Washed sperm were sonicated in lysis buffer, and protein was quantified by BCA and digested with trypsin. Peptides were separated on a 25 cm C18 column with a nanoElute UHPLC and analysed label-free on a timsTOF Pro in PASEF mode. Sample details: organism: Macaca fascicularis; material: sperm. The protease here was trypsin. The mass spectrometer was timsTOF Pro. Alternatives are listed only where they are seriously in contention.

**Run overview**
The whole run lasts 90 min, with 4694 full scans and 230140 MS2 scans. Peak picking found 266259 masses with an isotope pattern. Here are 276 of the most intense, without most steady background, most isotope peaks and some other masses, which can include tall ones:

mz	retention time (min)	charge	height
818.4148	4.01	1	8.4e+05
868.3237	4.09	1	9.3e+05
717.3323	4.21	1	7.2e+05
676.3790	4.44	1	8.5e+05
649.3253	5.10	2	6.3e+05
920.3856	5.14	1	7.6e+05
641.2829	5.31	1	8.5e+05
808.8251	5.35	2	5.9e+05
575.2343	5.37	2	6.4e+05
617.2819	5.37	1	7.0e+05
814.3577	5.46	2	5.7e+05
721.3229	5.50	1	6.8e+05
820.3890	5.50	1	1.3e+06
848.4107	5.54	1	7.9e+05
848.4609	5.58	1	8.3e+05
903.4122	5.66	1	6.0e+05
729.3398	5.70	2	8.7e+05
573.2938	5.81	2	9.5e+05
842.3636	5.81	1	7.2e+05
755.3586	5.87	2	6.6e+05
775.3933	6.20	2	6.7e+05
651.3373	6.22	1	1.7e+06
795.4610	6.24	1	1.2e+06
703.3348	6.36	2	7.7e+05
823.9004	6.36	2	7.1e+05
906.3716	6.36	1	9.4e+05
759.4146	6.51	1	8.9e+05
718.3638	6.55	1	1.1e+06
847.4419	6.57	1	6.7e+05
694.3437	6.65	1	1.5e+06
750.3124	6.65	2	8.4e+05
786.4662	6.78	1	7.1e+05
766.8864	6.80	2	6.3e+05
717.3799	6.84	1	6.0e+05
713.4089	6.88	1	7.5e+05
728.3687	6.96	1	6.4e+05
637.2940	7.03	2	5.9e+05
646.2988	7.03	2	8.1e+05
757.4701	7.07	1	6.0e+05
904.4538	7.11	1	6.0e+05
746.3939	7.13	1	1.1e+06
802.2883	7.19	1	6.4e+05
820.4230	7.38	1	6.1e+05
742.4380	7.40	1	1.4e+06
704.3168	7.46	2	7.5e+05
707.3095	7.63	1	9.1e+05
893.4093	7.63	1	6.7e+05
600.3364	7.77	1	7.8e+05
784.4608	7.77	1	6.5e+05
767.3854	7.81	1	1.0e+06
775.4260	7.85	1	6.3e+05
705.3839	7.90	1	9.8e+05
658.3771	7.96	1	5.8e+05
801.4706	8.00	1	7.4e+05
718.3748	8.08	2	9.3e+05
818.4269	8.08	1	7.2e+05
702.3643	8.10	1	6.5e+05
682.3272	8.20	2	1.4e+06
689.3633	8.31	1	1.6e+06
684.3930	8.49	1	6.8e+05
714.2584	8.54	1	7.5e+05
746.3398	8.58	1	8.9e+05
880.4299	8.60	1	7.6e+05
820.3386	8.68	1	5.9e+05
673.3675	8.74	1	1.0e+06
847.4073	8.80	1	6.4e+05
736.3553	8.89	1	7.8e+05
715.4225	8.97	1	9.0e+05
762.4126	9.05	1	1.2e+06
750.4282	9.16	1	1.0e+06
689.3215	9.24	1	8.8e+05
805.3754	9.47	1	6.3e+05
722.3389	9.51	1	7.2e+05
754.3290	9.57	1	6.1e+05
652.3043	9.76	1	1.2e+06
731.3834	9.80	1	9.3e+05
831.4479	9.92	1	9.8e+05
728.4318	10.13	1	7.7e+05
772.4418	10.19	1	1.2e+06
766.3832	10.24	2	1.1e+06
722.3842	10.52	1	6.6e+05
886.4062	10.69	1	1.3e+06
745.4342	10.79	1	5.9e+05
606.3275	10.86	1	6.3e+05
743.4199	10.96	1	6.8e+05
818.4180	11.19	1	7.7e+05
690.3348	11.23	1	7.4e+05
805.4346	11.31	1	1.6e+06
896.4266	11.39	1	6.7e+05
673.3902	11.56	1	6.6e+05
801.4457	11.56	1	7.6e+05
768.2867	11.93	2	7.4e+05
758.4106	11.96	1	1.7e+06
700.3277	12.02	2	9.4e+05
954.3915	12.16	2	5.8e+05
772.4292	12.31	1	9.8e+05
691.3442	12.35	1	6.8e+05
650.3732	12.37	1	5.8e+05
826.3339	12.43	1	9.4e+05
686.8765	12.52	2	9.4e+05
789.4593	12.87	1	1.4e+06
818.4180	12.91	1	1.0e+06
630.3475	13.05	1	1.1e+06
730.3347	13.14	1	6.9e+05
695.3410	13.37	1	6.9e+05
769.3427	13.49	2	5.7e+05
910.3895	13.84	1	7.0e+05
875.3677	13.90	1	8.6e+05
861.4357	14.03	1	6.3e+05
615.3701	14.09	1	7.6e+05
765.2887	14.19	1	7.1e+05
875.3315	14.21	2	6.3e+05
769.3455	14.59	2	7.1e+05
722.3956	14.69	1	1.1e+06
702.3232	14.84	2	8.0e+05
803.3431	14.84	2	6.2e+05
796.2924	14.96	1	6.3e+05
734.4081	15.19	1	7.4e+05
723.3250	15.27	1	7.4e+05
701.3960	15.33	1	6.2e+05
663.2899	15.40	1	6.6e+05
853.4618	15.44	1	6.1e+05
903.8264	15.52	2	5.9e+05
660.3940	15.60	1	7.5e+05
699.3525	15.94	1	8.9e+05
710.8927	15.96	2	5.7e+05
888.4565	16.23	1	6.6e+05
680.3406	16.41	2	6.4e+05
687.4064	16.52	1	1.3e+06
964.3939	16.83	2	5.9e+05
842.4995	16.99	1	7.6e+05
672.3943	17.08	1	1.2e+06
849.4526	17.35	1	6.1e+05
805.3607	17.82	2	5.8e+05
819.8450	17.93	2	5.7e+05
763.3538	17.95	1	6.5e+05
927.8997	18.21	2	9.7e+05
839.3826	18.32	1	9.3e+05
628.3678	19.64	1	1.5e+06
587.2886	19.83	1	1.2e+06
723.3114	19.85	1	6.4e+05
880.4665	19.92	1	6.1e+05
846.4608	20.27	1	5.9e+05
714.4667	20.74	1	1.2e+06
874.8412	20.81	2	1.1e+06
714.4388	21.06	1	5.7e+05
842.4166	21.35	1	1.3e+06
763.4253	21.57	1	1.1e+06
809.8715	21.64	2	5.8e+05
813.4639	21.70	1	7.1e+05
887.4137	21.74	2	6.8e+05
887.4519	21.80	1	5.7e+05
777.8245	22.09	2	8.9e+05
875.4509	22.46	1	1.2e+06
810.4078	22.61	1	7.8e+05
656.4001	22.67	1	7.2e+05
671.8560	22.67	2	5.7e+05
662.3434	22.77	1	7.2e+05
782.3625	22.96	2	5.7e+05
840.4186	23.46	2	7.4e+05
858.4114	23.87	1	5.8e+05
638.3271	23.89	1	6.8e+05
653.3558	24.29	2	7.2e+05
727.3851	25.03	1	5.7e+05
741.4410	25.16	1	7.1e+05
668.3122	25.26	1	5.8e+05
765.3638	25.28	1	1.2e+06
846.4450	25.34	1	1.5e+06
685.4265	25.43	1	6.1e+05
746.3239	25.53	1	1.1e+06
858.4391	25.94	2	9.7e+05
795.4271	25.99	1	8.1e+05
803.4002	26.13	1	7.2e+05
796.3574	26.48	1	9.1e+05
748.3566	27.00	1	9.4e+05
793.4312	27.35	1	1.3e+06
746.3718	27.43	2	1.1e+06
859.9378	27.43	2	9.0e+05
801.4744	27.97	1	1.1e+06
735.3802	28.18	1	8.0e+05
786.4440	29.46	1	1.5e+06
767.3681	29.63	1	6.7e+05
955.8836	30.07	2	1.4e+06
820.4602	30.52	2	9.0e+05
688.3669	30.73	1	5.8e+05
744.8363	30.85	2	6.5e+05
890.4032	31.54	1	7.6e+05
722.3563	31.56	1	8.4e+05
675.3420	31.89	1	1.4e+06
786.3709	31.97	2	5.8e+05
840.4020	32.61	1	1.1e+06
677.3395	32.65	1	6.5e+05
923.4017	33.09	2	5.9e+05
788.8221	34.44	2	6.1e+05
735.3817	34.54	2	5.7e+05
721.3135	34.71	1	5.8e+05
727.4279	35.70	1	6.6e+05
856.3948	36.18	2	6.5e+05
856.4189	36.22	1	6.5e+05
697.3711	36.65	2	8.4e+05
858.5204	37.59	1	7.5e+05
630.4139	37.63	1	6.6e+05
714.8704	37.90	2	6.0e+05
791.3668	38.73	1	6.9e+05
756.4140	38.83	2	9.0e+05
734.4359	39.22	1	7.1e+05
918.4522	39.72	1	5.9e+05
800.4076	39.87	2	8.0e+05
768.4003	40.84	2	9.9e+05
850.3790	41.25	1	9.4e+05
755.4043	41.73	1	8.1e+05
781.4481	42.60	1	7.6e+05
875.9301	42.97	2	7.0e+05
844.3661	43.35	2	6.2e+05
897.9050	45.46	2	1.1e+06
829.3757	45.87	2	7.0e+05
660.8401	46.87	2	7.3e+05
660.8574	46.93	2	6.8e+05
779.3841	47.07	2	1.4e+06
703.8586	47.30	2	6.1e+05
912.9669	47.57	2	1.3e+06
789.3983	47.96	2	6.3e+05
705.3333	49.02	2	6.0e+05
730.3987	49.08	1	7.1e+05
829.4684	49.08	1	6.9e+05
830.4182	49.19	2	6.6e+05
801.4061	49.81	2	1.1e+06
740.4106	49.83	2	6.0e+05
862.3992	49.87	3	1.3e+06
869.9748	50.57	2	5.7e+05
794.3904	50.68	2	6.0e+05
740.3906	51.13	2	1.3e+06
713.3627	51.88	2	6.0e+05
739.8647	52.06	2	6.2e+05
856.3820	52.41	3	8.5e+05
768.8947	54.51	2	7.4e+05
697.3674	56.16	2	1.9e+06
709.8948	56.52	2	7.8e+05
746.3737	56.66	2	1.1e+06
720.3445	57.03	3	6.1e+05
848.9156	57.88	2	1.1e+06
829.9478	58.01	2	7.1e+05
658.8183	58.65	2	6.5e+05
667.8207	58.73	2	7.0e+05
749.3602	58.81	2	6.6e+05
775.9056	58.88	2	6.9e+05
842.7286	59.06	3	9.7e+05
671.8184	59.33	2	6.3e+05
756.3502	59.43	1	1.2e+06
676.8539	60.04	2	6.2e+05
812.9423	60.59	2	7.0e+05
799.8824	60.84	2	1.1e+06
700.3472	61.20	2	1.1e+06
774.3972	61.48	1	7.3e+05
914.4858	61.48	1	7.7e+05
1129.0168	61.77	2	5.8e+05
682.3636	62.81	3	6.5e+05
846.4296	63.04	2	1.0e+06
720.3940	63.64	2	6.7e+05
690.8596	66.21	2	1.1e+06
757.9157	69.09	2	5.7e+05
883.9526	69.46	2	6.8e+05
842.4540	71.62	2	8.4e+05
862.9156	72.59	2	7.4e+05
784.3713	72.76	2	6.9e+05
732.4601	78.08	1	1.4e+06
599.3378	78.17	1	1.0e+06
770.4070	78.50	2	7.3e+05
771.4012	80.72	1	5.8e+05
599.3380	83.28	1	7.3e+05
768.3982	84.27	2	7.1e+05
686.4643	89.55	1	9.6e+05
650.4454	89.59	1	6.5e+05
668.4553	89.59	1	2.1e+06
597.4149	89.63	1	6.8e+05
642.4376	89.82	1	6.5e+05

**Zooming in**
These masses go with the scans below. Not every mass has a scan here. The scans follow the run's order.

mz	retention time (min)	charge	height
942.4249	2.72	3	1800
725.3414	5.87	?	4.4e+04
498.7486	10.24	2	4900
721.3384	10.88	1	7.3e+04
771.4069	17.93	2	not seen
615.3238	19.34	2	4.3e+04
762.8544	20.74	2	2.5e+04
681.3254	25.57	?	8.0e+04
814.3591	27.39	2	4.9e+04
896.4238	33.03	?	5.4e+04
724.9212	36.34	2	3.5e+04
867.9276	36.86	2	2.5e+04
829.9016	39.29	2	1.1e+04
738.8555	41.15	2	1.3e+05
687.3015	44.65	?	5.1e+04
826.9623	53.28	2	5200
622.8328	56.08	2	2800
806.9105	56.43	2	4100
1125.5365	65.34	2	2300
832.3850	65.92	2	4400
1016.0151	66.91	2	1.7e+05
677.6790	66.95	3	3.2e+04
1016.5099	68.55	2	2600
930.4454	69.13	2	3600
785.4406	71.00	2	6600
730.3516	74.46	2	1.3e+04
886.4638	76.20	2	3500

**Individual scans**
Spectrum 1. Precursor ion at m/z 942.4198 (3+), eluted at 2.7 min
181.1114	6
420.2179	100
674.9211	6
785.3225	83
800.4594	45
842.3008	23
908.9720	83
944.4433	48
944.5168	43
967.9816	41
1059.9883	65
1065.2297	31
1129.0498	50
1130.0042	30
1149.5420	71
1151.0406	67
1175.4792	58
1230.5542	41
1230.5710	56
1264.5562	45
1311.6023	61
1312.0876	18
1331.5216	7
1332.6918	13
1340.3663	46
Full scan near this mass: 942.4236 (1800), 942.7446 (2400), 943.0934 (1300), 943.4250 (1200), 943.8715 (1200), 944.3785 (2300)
Identified fragments: no assignments
Candidate: no reliable match

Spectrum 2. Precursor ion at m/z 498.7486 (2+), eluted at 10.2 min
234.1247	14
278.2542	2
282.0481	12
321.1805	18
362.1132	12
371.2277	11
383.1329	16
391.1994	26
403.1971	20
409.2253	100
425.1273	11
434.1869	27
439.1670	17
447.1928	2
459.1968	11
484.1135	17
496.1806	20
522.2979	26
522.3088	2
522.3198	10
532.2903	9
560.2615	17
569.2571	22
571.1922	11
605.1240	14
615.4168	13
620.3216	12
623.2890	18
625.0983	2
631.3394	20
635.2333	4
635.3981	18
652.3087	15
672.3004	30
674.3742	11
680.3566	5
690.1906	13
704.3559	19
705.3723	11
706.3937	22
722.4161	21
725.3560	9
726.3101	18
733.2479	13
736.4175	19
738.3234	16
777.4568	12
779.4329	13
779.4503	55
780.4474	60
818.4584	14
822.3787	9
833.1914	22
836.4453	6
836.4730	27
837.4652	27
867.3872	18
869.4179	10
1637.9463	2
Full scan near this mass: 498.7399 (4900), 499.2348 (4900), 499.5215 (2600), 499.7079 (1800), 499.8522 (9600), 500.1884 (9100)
Identified fragments: 362.1132 is b4, 371.2277 is int GSLI, 409.2253 is y3, 522.3198 is y4, 635.3981 is y5, 779.4503 is y7, 818.4584 is y8-H2O, 836.4730 is y8
Candidate: C(+57.02)GGSLIHPR, 0.99

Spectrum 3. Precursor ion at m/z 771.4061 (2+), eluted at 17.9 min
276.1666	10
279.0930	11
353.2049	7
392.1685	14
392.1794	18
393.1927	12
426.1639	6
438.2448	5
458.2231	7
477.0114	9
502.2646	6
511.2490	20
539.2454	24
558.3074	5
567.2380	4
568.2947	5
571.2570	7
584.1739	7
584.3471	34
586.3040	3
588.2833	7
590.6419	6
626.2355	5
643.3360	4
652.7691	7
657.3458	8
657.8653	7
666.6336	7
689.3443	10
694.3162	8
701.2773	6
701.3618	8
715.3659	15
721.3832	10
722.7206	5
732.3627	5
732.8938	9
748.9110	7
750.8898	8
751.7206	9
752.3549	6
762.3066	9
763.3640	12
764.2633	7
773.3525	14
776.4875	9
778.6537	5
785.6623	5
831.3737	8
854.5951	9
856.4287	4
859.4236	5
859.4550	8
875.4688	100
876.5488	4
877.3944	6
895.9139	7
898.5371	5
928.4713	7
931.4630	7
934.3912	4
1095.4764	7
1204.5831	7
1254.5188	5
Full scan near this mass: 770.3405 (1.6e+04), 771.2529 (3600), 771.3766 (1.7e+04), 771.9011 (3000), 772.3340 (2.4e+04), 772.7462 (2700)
Identified fragments: 392.1794 is b3, 426.1639 is int DYF, 438.2448 is y8 2+, 511.2490 is a4, 539.2454 is b4, 584.3471 is y5, 588.2833 is int PGHPQA, 657.3458 is y11 2+, 875.4688 is y8
Candidate: IDYFKPGHPQALR, 0.50

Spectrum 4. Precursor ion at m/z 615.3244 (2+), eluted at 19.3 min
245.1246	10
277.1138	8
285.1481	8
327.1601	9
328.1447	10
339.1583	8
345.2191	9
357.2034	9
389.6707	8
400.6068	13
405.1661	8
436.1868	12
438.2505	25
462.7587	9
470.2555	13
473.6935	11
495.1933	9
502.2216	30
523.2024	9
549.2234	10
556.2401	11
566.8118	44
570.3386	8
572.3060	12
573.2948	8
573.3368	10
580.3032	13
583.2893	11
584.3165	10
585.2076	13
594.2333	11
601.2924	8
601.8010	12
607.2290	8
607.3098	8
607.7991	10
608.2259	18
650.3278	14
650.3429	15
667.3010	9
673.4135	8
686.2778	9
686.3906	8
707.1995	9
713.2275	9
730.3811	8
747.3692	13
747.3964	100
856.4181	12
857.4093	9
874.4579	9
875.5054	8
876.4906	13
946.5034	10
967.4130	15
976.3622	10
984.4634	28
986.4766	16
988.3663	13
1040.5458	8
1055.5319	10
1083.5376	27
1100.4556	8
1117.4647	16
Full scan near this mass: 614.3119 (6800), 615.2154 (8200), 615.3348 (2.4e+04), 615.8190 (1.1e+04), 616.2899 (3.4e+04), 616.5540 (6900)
Identified fragments: 357.2034 is y3-NH3, 438.2505 is y7 2+, 502.2216 is int PFEQ, 566.8118 is y10 2+, 580.3032 is b6, 601.2924 is int PFEQV, 650.3429 is y5, 730.3811 is y6-NH3, 747.3964 is y6, 856.4181 is b8, 875.5054 is y7, 984.4634 is b9, 1083.5376 is b10
Candidate: D(-18.01)SGLKPFEQVK, 0.85

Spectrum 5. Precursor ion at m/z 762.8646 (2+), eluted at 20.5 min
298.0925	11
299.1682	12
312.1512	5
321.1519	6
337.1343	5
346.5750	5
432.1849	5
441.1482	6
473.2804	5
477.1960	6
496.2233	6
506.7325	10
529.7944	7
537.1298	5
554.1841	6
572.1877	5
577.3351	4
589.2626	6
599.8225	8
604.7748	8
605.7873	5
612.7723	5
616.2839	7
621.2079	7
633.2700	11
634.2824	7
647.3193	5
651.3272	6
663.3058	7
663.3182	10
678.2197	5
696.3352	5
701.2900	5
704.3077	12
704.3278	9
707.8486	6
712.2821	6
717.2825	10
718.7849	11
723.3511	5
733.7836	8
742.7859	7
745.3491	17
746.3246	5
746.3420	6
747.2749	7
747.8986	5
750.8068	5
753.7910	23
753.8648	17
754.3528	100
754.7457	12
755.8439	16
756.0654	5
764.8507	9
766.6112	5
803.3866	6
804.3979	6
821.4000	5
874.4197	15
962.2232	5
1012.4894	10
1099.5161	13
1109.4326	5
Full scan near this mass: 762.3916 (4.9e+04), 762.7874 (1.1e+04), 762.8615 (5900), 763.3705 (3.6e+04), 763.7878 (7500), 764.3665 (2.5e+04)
Identified fragments: 299.1682 is b3, 604.7748 is y11-H2O 2+, 633.2700 is y5, 634.2824 is b6-NH3, 651.3272 is b6, 663.3182 is y12 2+, 704.3278 is y6, 753.8648 is parent-H2O 2+, 754.3528 is parent-NH3 2+, 803.3866 is y7, 804.3979 is b8-NH3, 874.4197 is y8
Candidate: QAVQSHAVAEEEAR, 0.65

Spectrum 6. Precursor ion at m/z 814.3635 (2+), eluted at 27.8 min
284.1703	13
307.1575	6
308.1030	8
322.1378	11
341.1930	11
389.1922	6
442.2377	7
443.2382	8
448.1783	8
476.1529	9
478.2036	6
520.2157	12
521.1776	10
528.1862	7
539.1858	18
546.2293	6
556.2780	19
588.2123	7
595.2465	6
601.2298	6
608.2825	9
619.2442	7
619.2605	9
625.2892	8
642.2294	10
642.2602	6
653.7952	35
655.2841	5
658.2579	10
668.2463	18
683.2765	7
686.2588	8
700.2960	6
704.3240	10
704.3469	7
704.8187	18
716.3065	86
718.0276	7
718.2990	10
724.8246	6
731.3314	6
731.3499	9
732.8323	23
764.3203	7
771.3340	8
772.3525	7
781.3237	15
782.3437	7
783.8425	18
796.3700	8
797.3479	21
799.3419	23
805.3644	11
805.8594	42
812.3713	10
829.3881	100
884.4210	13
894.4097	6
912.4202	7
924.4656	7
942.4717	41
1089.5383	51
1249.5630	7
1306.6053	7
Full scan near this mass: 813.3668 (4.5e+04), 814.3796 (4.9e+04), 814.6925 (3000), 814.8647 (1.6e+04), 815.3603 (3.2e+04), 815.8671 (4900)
Identified fragments: 284.1703 is y2, 308.1030 is int C(+57.02)F, 322.1378 is b3, 341.1930 is y3, 442.2377 is y4, 521.1776 is b5-H2O, 539.1858 is b5, 556.2780 is y5, 625.2892 is y10 2+, 653.7952 is y11 2+, 658.2579 is a6, 668.2463 is b6-H2O, 686.2588 is b6, 704.3240 is y12 2+, 716.3065 is y6, 732.8323 is y13 2+, 781.3237 is b7-H2O, 799.3419 is b7, 805.3644 is parent-H2O 2+, 805.8594 is parent-NH3 2+, 812.3713 is y7-NH3, 829.3881 is y7, 884.4210 is a8, 894.4097 is b8-H2O, 912.4202 is b8, 924.4656 is y8-H2O, 942.4717 is y8, 1089.5383 is y9, 1249.5630 is y10, 1306.6053 is y11
Candidate: YGTGC(+57.02)FLLC(+57.02)NTGHK, 0.99

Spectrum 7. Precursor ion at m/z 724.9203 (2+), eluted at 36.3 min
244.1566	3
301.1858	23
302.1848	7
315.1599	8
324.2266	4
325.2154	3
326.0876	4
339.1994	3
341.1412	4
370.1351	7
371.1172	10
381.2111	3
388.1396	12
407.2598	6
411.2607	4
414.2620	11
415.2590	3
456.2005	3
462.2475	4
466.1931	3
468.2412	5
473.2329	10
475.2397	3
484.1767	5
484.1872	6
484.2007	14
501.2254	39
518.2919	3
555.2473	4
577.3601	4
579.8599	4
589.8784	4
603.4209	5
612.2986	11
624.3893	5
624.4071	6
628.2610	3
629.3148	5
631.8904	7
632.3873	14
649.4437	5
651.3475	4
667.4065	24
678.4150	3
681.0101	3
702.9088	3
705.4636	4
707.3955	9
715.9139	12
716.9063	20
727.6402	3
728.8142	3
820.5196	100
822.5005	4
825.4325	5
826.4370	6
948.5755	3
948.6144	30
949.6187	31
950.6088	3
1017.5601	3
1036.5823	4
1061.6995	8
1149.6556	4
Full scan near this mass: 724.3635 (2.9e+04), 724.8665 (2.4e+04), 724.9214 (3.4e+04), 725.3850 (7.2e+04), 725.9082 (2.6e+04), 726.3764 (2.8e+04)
Identified fragments: 301.1858 is int AKT, 407.2598 is y3, 612.2986 is b6-NH3, 629.3148 is b6, 632.3873 is y11 2+, 715.9139 is parent-H2O 2+, 820.5196 is y7
Candidate: QGKTDVAKTLLFK, 0.75

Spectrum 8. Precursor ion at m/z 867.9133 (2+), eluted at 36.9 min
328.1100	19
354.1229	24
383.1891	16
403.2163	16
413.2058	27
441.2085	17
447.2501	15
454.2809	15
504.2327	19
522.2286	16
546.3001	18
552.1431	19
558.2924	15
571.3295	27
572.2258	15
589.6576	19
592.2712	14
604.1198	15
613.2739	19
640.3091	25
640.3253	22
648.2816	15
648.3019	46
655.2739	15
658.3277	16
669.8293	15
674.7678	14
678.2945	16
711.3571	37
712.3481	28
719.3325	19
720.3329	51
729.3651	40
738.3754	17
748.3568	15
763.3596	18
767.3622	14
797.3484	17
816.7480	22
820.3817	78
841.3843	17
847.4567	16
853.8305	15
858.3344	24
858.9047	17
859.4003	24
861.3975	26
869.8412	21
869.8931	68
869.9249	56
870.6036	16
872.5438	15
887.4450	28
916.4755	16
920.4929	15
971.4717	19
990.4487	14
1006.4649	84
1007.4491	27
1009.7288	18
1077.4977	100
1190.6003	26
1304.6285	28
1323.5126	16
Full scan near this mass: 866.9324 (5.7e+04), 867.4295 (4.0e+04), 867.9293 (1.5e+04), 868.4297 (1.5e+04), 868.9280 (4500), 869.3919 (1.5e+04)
Identified fragments: 413.2058 is b4-H2O, 640.3253 is b6-H2O, 648.3019 is y6, 658.3277 is b6, 711.3571 is b7-H2O, 712.3481 is b7-NH3, 719.3325 is y7, 729.3651 is b7, 820.3817 is y8, 858.9047 is parent-H2O 2+, 859.4003 is parent-NH3 2+, 1006.4649 is y9, 1077.4977 is y10, 1190.6003 is y11, 1304.6285 is y12
Candidate: ETSINLAWTAGSNNTR, 0.90

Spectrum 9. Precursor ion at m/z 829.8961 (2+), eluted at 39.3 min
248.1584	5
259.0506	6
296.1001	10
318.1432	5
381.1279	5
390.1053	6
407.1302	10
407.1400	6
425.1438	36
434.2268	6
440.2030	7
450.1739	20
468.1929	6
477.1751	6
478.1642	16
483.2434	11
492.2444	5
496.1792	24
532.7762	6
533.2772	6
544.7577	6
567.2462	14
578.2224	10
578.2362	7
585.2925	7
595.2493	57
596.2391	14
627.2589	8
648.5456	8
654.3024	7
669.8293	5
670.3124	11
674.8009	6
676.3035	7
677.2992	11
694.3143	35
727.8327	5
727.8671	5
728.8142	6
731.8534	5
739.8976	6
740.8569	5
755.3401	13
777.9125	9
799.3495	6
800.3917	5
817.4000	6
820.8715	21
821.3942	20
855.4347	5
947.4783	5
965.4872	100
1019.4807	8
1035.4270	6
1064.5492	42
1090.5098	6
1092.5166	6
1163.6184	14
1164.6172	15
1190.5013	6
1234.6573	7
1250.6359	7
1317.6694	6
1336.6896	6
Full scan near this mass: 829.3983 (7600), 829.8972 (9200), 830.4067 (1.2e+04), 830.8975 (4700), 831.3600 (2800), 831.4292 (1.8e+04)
Identified fragments: 248.1584 is y2, 296.1001 is a2, 407.1400 is b3-H2O, 425.1438 is b3, 434.2268 is y4, 478.1642 is b4-H2O, 483.2434 is y9 2+, 496.1792 is b4, 532.7762 is y10 2+, 533.2772 is y10 2+ M+1, 595.2493 is b5, 654.3024 is y6, 676.3035 is b6-H2O, 694.3143 is b6, 755.3401 is y7, 821.3942 is parent-NH3 2+, 947.4783 is y9-H2O, 965.4872 is y9, 1064.5492 is y10, 1163.6184 is y11, 1164.6172 is y11 M+1, 1234.6573 is y12
Candidate: C(+57.02)YTAVVPLTYGGETK, 0.99

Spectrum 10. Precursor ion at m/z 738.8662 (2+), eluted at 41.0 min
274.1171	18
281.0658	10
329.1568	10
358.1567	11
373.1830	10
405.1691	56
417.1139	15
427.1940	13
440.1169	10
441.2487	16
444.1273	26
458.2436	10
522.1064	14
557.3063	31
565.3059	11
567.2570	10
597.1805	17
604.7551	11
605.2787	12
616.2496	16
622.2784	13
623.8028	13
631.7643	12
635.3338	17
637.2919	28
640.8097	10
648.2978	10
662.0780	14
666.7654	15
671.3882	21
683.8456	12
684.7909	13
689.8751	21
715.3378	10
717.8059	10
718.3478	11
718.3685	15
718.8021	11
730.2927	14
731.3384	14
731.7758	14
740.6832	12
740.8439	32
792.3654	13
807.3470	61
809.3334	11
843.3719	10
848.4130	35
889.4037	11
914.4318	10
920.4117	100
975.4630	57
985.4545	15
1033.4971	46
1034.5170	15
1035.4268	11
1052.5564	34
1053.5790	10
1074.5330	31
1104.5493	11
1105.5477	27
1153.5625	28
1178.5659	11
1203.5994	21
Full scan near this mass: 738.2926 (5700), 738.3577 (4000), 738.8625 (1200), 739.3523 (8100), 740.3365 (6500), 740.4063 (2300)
Identified fragments: 274.1171 is b2, 373.1830 is b3, 557.3063 is b5, 920.4117 is y9, 1033.4971 is y10, 1203.5994 is y12
Candidate: C(+57.02)LVALLGSENDGTK, 0.85

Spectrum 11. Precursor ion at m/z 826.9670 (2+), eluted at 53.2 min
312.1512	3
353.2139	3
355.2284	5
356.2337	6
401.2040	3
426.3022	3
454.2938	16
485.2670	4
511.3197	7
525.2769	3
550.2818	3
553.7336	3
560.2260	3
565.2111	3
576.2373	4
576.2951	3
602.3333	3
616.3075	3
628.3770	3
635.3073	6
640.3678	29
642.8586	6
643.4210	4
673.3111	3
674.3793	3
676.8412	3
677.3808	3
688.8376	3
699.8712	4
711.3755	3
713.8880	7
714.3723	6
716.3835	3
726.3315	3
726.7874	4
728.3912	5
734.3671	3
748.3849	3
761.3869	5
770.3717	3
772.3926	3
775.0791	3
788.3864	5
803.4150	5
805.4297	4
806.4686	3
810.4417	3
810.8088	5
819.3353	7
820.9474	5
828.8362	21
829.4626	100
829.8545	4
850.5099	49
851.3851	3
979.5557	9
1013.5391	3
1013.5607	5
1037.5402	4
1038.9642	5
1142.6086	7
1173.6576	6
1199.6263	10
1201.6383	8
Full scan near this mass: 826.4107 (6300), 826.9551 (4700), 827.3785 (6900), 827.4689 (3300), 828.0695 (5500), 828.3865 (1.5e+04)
Identified fragments: 355.2284 is b3, 426.3022 is a4, 454.2938 is b4, 511.3197 is b5, 640.3678 is y6, 674.3793 is b6, 713.8880 is y13 2+, 803.4150 is b7, 850.5099 is y8, 979.5557 is y9, 1013.5607 is b9, 1142.6086 is y10, 1199.6263 is y11
Candidate: LIQVGYEPLPPTIGR, 0.99

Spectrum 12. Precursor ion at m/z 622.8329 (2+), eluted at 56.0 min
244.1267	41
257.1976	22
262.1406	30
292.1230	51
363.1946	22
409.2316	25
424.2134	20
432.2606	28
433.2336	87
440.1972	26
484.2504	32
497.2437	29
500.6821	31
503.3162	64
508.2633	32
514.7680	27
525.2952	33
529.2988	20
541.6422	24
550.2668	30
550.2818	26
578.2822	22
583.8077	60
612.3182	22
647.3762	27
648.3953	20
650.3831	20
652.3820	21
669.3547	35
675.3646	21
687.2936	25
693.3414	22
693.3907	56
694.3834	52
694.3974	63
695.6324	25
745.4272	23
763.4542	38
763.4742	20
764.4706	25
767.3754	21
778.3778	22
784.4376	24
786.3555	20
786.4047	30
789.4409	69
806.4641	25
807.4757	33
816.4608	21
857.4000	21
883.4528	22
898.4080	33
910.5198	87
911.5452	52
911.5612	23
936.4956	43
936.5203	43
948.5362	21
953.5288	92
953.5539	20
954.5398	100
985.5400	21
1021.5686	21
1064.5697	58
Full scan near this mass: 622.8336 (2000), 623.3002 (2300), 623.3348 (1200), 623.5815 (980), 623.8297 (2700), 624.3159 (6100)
Identified fragments: 244.1267 is y2-H2O, 262.1406 is y2, 432.2606 is int FLK(+43.01), 433.2336 is y3, 529.2988 is y4-NH3, 693.3907 is y5, 789.4409 is y6-NH3, 806.4641 is y6, 936.5203 is y7-NH3, 953.5539 is y7, 1064.5697 is y8-NH3
Candidate: YQFLFLK(+43.01)DK, 0.85

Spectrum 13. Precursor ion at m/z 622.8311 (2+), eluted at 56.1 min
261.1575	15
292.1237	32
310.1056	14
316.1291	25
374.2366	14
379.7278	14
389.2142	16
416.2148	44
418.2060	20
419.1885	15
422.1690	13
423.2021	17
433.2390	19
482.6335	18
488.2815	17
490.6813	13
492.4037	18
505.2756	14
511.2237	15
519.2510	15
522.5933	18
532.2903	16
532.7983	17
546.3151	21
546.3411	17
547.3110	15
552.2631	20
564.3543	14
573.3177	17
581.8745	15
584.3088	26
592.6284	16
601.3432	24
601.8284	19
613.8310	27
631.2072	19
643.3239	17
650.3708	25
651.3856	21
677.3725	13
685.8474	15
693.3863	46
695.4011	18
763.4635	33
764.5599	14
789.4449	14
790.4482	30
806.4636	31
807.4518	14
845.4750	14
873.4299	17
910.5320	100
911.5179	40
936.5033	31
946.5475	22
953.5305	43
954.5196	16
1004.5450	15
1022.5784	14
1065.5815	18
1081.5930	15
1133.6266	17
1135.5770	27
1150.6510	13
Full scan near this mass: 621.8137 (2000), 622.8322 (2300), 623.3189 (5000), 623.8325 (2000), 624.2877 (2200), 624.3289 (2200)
Same precursor as scan 12 and at about the same time. Recurring here: that scan's y3, y5 and y6.
Identified fragments: 292.1237 is b2, 374.2366 is int LFL, 389.2142 is int QFL, 416.2148 is y3-NH3, 422.1690 is b3-NH3, 433.2390 is y3, 532.2903 is y8-H2O 2+, 546.3151 is y4, 552.2631 is b4, 613.8310 is parent-H2O 2+, 693.3863 is y5, 789.4449 is y6-NH3, 806.4636 is y6, 936.5033 is y7-NH3, 953.5305 is y7, 1081.5930 is y8
Candidate: YQFLFLK(+43.01)DK, 0.80; alternatively YQFLFLKDK(+43.01), 0.10
The site of the modification is ambiguous.

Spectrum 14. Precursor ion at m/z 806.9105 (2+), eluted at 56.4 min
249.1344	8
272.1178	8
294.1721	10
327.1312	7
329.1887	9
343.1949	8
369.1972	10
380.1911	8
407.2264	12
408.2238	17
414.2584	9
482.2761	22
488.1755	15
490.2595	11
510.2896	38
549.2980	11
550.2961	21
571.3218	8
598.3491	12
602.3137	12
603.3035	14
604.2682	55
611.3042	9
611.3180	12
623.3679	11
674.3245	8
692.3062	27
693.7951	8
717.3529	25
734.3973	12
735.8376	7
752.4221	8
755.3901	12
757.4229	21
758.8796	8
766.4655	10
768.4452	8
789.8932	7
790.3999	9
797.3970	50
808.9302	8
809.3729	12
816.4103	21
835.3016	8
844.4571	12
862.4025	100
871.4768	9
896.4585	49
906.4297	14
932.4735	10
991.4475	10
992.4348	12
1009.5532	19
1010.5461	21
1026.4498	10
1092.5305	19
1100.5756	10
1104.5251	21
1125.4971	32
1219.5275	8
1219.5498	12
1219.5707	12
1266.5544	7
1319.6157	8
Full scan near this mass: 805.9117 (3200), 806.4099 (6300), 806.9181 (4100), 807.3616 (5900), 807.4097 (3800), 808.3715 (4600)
Identified fragments: 272.1178 is b3, 369.1972 is y3, 380.1911 is int EIH, 482.2761 is y4, 604.2682 is b6, 611.3180 is y5, 717.3529 is b7, 797.3970 is y6, 816.4103 is b8, 896.4585 is y7, 1009.5532 is y8
Candidate: DVGANFIVWEIHGR, 0.90

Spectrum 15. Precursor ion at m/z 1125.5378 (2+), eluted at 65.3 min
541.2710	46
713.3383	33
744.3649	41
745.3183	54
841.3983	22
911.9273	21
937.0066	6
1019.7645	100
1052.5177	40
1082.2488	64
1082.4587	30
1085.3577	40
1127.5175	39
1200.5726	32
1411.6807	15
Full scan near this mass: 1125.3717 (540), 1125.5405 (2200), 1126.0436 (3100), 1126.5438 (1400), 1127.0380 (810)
Identified fragments: no assignments
Candidate: no reliable match

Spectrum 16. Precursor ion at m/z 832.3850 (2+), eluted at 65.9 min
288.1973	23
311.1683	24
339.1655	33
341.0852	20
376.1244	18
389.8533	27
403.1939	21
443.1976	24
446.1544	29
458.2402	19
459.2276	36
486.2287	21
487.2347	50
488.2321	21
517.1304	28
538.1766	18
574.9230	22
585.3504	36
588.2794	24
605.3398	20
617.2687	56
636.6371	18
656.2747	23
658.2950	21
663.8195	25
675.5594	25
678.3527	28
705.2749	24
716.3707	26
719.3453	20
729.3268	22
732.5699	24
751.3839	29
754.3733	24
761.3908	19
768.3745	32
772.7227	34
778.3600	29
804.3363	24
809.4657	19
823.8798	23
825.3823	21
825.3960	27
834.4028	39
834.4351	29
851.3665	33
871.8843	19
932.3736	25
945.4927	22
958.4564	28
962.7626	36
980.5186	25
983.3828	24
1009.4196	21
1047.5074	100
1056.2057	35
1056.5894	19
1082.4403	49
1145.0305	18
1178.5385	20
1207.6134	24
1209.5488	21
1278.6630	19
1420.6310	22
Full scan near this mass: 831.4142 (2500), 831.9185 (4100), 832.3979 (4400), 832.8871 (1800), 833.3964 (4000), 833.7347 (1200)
Identified fragments: 311.1683 is a3, 339.1655 is b3, 486.2287 is b4, 487.2347 is y8-NH3 2+, 617.2687 is b5, 656.2747 is b6-H2O, 768.3745 is y13-NH3 2+, 823.8798 is parent-NH3 2+, 932.3736 is b8, 1047.5074 is y9, 1178.5385 is y10, 1420.6310 is b12
Candidate: (-17.03)-QNLFMGEEQFNVPK, 0.90

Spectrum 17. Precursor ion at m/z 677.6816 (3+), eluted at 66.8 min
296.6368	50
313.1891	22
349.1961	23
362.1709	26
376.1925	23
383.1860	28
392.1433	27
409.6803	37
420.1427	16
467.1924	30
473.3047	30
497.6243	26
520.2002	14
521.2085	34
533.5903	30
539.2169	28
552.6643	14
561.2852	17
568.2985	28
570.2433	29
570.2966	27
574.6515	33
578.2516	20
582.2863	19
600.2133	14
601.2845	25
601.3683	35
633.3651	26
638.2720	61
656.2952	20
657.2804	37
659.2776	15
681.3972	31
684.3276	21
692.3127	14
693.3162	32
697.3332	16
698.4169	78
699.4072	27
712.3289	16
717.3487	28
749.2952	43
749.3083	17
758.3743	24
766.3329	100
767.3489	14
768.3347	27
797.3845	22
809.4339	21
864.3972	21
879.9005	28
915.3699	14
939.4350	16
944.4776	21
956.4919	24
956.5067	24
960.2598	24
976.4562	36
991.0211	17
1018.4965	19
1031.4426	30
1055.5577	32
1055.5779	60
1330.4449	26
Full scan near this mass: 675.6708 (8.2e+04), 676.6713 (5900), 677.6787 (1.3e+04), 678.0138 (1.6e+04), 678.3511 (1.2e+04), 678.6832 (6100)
Identified fragments: 362.1709 is b3, 392.1433 is int FDE, 473.3047 is y4, 520.2002 is int DEFQ, 539.2169 is int FDEF, 568.2985 is int PLVEE, 601.3683 is y5, 633.3651 is y11 2+, 638.2720 is b5, 681.3972 is y6-NH3, 698.4169 is y6, 749.3083 is b6-NH3, 766.3329 is b6, 956.5067 is y8, 1055.5779 is y9
Candidate: VFDEFQPLVEEPQNLVK, 0.99

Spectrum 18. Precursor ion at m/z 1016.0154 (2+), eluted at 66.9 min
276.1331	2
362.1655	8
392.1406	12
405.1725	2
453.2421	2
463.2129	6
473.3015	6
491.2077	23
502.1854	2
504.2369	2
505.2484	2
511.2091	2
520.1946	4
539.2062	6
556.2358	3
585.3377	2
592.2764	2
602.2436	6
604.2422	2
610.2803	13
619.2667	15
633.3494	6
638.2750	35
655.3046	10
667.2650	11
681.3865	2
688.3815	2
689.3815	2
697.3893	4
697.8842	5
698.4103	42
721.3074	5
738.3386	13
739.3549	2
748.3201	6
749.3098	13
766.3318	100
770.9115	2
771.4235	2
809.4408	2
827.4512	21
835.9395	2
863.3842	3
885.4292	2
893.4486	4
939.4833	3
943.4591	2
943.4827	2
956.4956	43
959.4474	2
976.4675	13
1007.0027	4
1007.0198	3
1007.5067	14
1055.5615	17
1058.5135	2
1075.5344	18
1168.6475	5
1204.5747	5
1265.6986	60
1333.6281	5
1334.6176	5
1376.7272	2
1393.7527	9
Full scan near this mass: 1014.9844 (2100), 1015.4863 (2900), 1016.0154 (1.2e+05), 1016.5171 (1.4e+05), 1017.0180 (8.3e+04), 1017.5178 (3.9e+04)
The same neutral mass as scan 17, in a different charge state and at about the same time. Shared peaks include that scan's b3, b5, b6, y4, y6, y8 and y9.
Identified fragments: 276.1331 is int FQ, 362.1655 is b3, 392.1406 is int FDE, 405.1725 is int EFQ, 453.2421 is int PQNL, 463.2129 is a4, 473.3015 is y4, 491.2077 is b4, 520.1946 is int DEFQ, 539.2062 is int FDEF, 610.2803 is a5, 633.3494 is y11 2+, 638.2750 is b5, 681.3865 is y6-NH3, 688.3815 is y12-H2O 2+, 698.4103 is y6, 738.3386 is a6, 748.3201 is b6-H2O, 749.3098 is b6-NH3, 766.3318 is b6, 770.9115 is y13 2+, 809.4408 is y7-H2O, 827.4512 is y7, 863.3842 is b7, 956.4956 is y8, 959.4474 is b8-NH3, 976.4675 is b8, 1007.0198 is parent-H2O 2+, 1007.5067 is parent-NH3 2+, 1055.5615 is y9, 1058.5135 is b9-NH3, 1075.5344 is b9, 1168.6475 is y10, 1204.5747 is b10, 1265.6986 is y11, 1333.6281 is b11, 1376.7272 is y12-NH3, 1393.7527 is y12
Candidate: VFDEFQPLVEEPQNLVK, 0.99

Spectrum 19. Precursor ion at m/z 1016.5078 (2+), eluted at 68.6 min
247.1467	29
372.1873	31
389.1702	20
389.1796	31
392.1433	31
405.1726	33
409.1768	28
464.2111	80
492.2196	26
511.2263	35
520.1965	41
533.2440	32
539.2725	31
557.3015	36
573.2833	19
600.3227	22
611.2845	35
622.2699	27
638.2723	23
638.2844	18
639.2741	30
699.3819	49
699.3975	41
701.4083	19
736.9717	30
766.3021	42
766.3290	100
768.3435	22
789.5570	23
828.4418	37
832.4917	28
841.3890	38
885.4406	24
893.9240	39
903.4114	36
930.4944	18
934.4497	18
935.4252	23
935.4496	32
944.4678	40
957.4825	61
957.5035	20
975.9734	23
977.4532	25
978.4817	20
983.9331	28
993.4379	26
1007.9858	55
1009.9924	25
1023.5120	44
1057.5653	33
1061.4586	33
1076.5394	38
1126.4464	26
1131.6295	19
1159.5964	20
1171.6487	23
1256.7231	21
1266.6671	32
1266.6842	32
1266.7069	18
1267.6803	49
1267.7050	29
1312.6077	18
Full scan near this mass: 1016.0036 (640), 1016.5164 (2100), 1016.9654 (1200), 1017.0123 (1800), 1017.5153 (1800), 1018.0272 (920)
Identified fragments: 247.1467 is b2, 638.2844 is b5, 699.3975 is y6, 766.3290 is b6, 828.4418 is y7, 957.4825 is y8, 1007.9858 is parent-NH3 2+, 1266.6842 is y11, 1267.6803 is y11 M+1
Candidate: VFDEFQPLVEEPQN(+0.98)LVK, 0.50; alternatively VFDEFQPLVEEPQ(+0.98)NLVK, 0.25
The site of the modification is ambiguous.

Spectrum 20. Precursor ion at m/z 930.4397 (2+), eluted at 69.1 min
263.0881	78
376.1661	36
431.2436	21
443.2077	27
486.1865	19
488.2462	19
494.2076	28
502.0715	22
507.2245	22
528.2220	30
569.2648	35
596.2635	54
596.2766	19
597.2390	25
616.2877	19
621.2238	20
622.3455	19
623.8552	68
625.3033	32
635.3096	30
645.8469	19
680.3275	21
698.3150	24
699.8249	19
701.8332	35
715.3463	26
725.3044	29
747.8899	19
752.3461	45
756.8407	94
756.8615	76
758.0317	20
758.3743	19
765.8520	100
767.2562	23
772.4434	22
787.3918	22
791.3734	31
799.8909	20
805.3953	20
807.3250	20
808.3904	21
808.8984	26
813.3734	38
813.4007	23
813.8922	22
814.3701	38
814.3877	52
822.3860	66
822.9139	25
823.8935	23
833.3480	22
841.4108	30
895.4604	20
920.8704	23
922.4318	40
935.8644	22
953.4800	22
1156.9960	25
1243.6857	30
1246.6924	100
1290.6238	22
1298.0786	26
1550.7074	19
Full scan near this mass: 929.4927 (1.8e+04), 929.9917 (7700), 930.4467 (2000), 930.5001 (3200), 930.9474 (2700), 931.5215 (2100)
Identified fragments: 263.0881 is b2, 376.1661 is b3, 431.2436 is y4, 488.2462 is int SWTI, 756.8407 is b13-H2O 2+, 765.8520 is b13 2+, 807.3250 is b7, 813.4007 is b14-H2O 2+, 813.8922 is b14-NH3 2+, 822.3860 is b14 2+, 841.4108 is y7
Candidate: MMITSQDVLHSWTIPT, 0.50

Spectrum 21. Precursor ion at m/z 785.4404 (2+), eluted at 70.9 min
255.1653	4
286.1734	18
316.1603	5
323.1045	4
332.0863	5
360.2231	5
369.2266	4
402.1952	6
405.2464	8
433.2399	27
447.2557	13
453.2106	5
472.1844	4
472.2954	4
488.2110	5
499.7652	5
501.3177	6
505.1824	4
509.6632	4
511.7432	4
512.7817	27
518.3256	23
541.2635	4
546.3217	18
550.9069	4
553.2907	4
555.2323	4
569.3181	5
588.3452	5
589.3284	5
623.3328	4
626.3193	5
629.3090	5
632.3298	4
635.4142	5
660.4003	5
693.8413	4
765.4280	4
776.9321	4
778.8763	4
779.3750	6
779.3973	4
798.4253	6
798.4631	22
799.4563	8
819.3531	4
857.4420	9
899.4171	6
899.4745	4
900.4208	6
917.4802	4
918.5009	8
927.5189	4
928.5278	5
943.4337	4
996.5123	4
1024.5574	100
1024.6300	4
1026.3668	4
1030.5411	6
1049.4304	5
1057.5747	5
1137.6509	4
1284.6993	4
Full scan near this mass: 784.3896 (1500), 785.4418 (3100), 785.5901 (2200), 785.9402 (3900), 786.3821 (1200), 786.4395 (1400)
Identified fragments: 286.1734 is b3, 360.2231 is int VFL, 405.2464 is a4, 433.2399 is b4, 512.7817 is y9 2+, 518.3256 is a5, 546.3217 is b5, 553.2907 is int PLLND, 569.3181 is y10 2+, 776.9321 is parent-NH3 2+, 798.4631 is y7, 1024.5574 is y9, 1137.6509 is y10, 1284.6993 is y11
Candidate: SVVFLPEPLLNDVK, 0.90

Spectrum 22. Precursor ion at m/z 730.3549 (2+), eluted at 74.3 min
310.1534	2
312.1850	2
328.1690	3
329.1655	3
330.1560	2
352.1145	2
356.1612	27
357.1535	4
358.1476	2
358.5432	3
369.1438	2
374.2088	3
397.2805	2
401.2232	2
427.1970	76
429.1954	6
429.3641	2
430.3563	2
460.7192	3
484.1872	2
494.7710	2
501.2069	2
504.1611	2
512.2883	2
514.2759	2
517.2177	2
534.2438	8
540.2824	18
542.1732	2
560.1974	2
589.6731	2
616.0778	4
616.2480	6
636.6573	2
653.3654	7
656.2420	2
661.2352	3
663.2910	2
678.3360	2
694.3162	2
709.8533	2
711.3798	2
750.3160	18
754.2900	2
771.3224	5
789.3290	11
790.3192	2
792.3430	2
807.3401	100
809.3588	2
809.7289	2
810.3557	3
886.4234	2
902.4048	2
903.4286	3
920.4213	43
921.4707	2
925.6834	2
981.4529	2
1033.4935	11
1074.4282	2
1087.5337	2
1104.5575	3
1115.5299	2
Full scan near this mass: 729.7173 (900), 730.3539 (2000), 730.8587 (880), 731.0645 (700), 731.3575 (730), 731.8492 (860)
Against scan 10, this peptide measures about 17.02 Da lighter. Recurring here: scan 10's y9 and y10. Shifted by that mass: that scan's b3 to 356.1612, b5 to 540.2824.
Identified fragments: 328.1690 is a3, 356.1612 is b3, 397.2805 is int LVAL, 427.1970 is b4, 460.7192 is y9 2+, 512.2883 is a5, 517.2177 is y5-NH3, 534.2438 is y5, 540.2824 is b5, 653.3654 is b6, 663.2910 is y6, 750.3160 is y7, 789.3290 is y8-H2O, 790.3192 is y8-NH3, 807.3401 is y8, 902.4048 is y9-H2O, 920.4213 is y9, 1033.4935 is y10, 1087.5337 is y11-NH3, 1104.5575 is y11
Candidate: C(+39.99)LVALLGSENDGTK, 0.70

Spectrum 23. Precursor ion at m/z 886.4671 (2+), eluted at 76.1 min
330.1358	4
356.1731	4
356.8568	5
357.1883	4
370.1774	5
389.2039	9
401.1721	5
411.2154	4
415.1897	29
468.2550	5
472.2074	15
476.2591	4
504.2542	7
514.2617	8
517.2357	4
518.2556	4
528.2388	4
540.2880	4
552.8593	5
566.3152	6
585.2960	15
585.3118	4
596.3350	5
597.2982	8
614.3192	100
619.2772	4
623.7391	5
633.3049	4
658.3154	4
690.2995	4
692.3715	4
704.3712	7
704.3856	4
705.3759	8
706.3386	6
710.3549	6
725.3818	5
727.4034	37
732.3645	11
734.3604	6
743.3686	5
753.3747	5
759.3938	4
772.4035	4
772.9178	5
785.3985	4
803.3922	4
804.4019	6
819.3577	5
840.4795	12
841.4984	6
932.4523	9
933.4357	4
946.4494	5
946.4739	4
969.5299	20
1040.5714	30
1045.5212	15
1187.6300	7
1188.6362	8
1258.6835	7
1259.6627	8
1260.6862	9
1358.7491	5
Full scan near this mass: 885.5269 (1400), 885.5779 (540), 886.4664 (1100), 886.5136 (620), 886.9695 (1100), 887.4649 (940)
Identified fragments: 357.1883 is int WVA, 389.2039 is y3, 415.1897 is b3, 476.2591 is y8-H2O 2+, 504.2542 is int WVAF, 514.2617 is b4, 585.2960 is b5, 585.3118 is y10-H2O 2+, 597.2982 is y5-NH3, 614.3192 is y5, 704.3712 is a6, 727.4034 is y6, 732.3645 is b6, 772.4035 is y13 2+, 785.3985 is b7-H2O, 803.3922 is b7, 840.4795 is y7, 932.4523 is b8, 969.5299 is y8, 1040.5714 is y9, 1045.5212 is b9, 1187.6300 is y10, 1188.6362 is y10 M+1, 1258.6835 is y11
Candidate: IDWVAFAEIIPQNQK, 0.99

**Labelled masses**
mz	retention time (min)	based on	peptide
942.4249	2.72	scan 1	unassigned
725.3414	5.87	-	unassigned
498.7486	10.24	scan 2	C(+57.02)GGSLIHPR
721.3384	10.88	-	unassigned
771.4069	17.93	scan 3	IDYFKPGHPQALR (only a guess)
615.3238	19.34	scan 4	D(-18.01)SGLKPFEQVK
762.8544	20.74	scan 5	QAVQSHAVAEEEAR (uncertain)
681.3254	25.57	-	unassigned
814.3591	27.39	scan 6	YGTGC(+57.02)FLLC(+57.02)NTGHK
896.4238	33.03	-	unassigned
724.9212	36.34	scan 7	QGKTDVAKTLLFK (uncertain)
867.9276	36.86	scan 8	ETSINLAWTAGSNNTR
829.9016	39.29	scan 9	C(+57.02)YTAVVPLTYGGETK
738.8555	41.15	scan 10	C(+57.02)LVALLGSENDGTK
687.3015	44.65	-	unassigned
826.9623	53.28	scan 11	LIQVGYEPLPPTIGR
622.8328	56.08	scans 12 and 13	YQFLFLK(+43.01)DK
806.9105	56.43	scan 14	DVGANFIVWEIHGR
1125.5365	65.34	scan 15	unassigned
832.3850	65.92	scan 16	(-17.03)-QNLFMGEEQFNVPK
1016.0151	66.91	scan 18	VFDEFQPLVEEPQNLVK
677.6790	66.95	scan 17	VFDEFQPLVEEPQNLVK
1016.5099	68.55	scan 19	VFDEFQPLVEEPQN(+0.98)LVK (only a guess)
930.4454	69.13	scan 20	MMITSQDVLHSWTIPT (only a guess)
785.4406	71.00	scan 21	SVVFLPEPLLNDVK
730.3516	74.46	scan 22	C(+39.99)LVALLGSENDGTK (uncertain)
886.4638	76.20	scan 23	IDWVAFAEIIPQNQK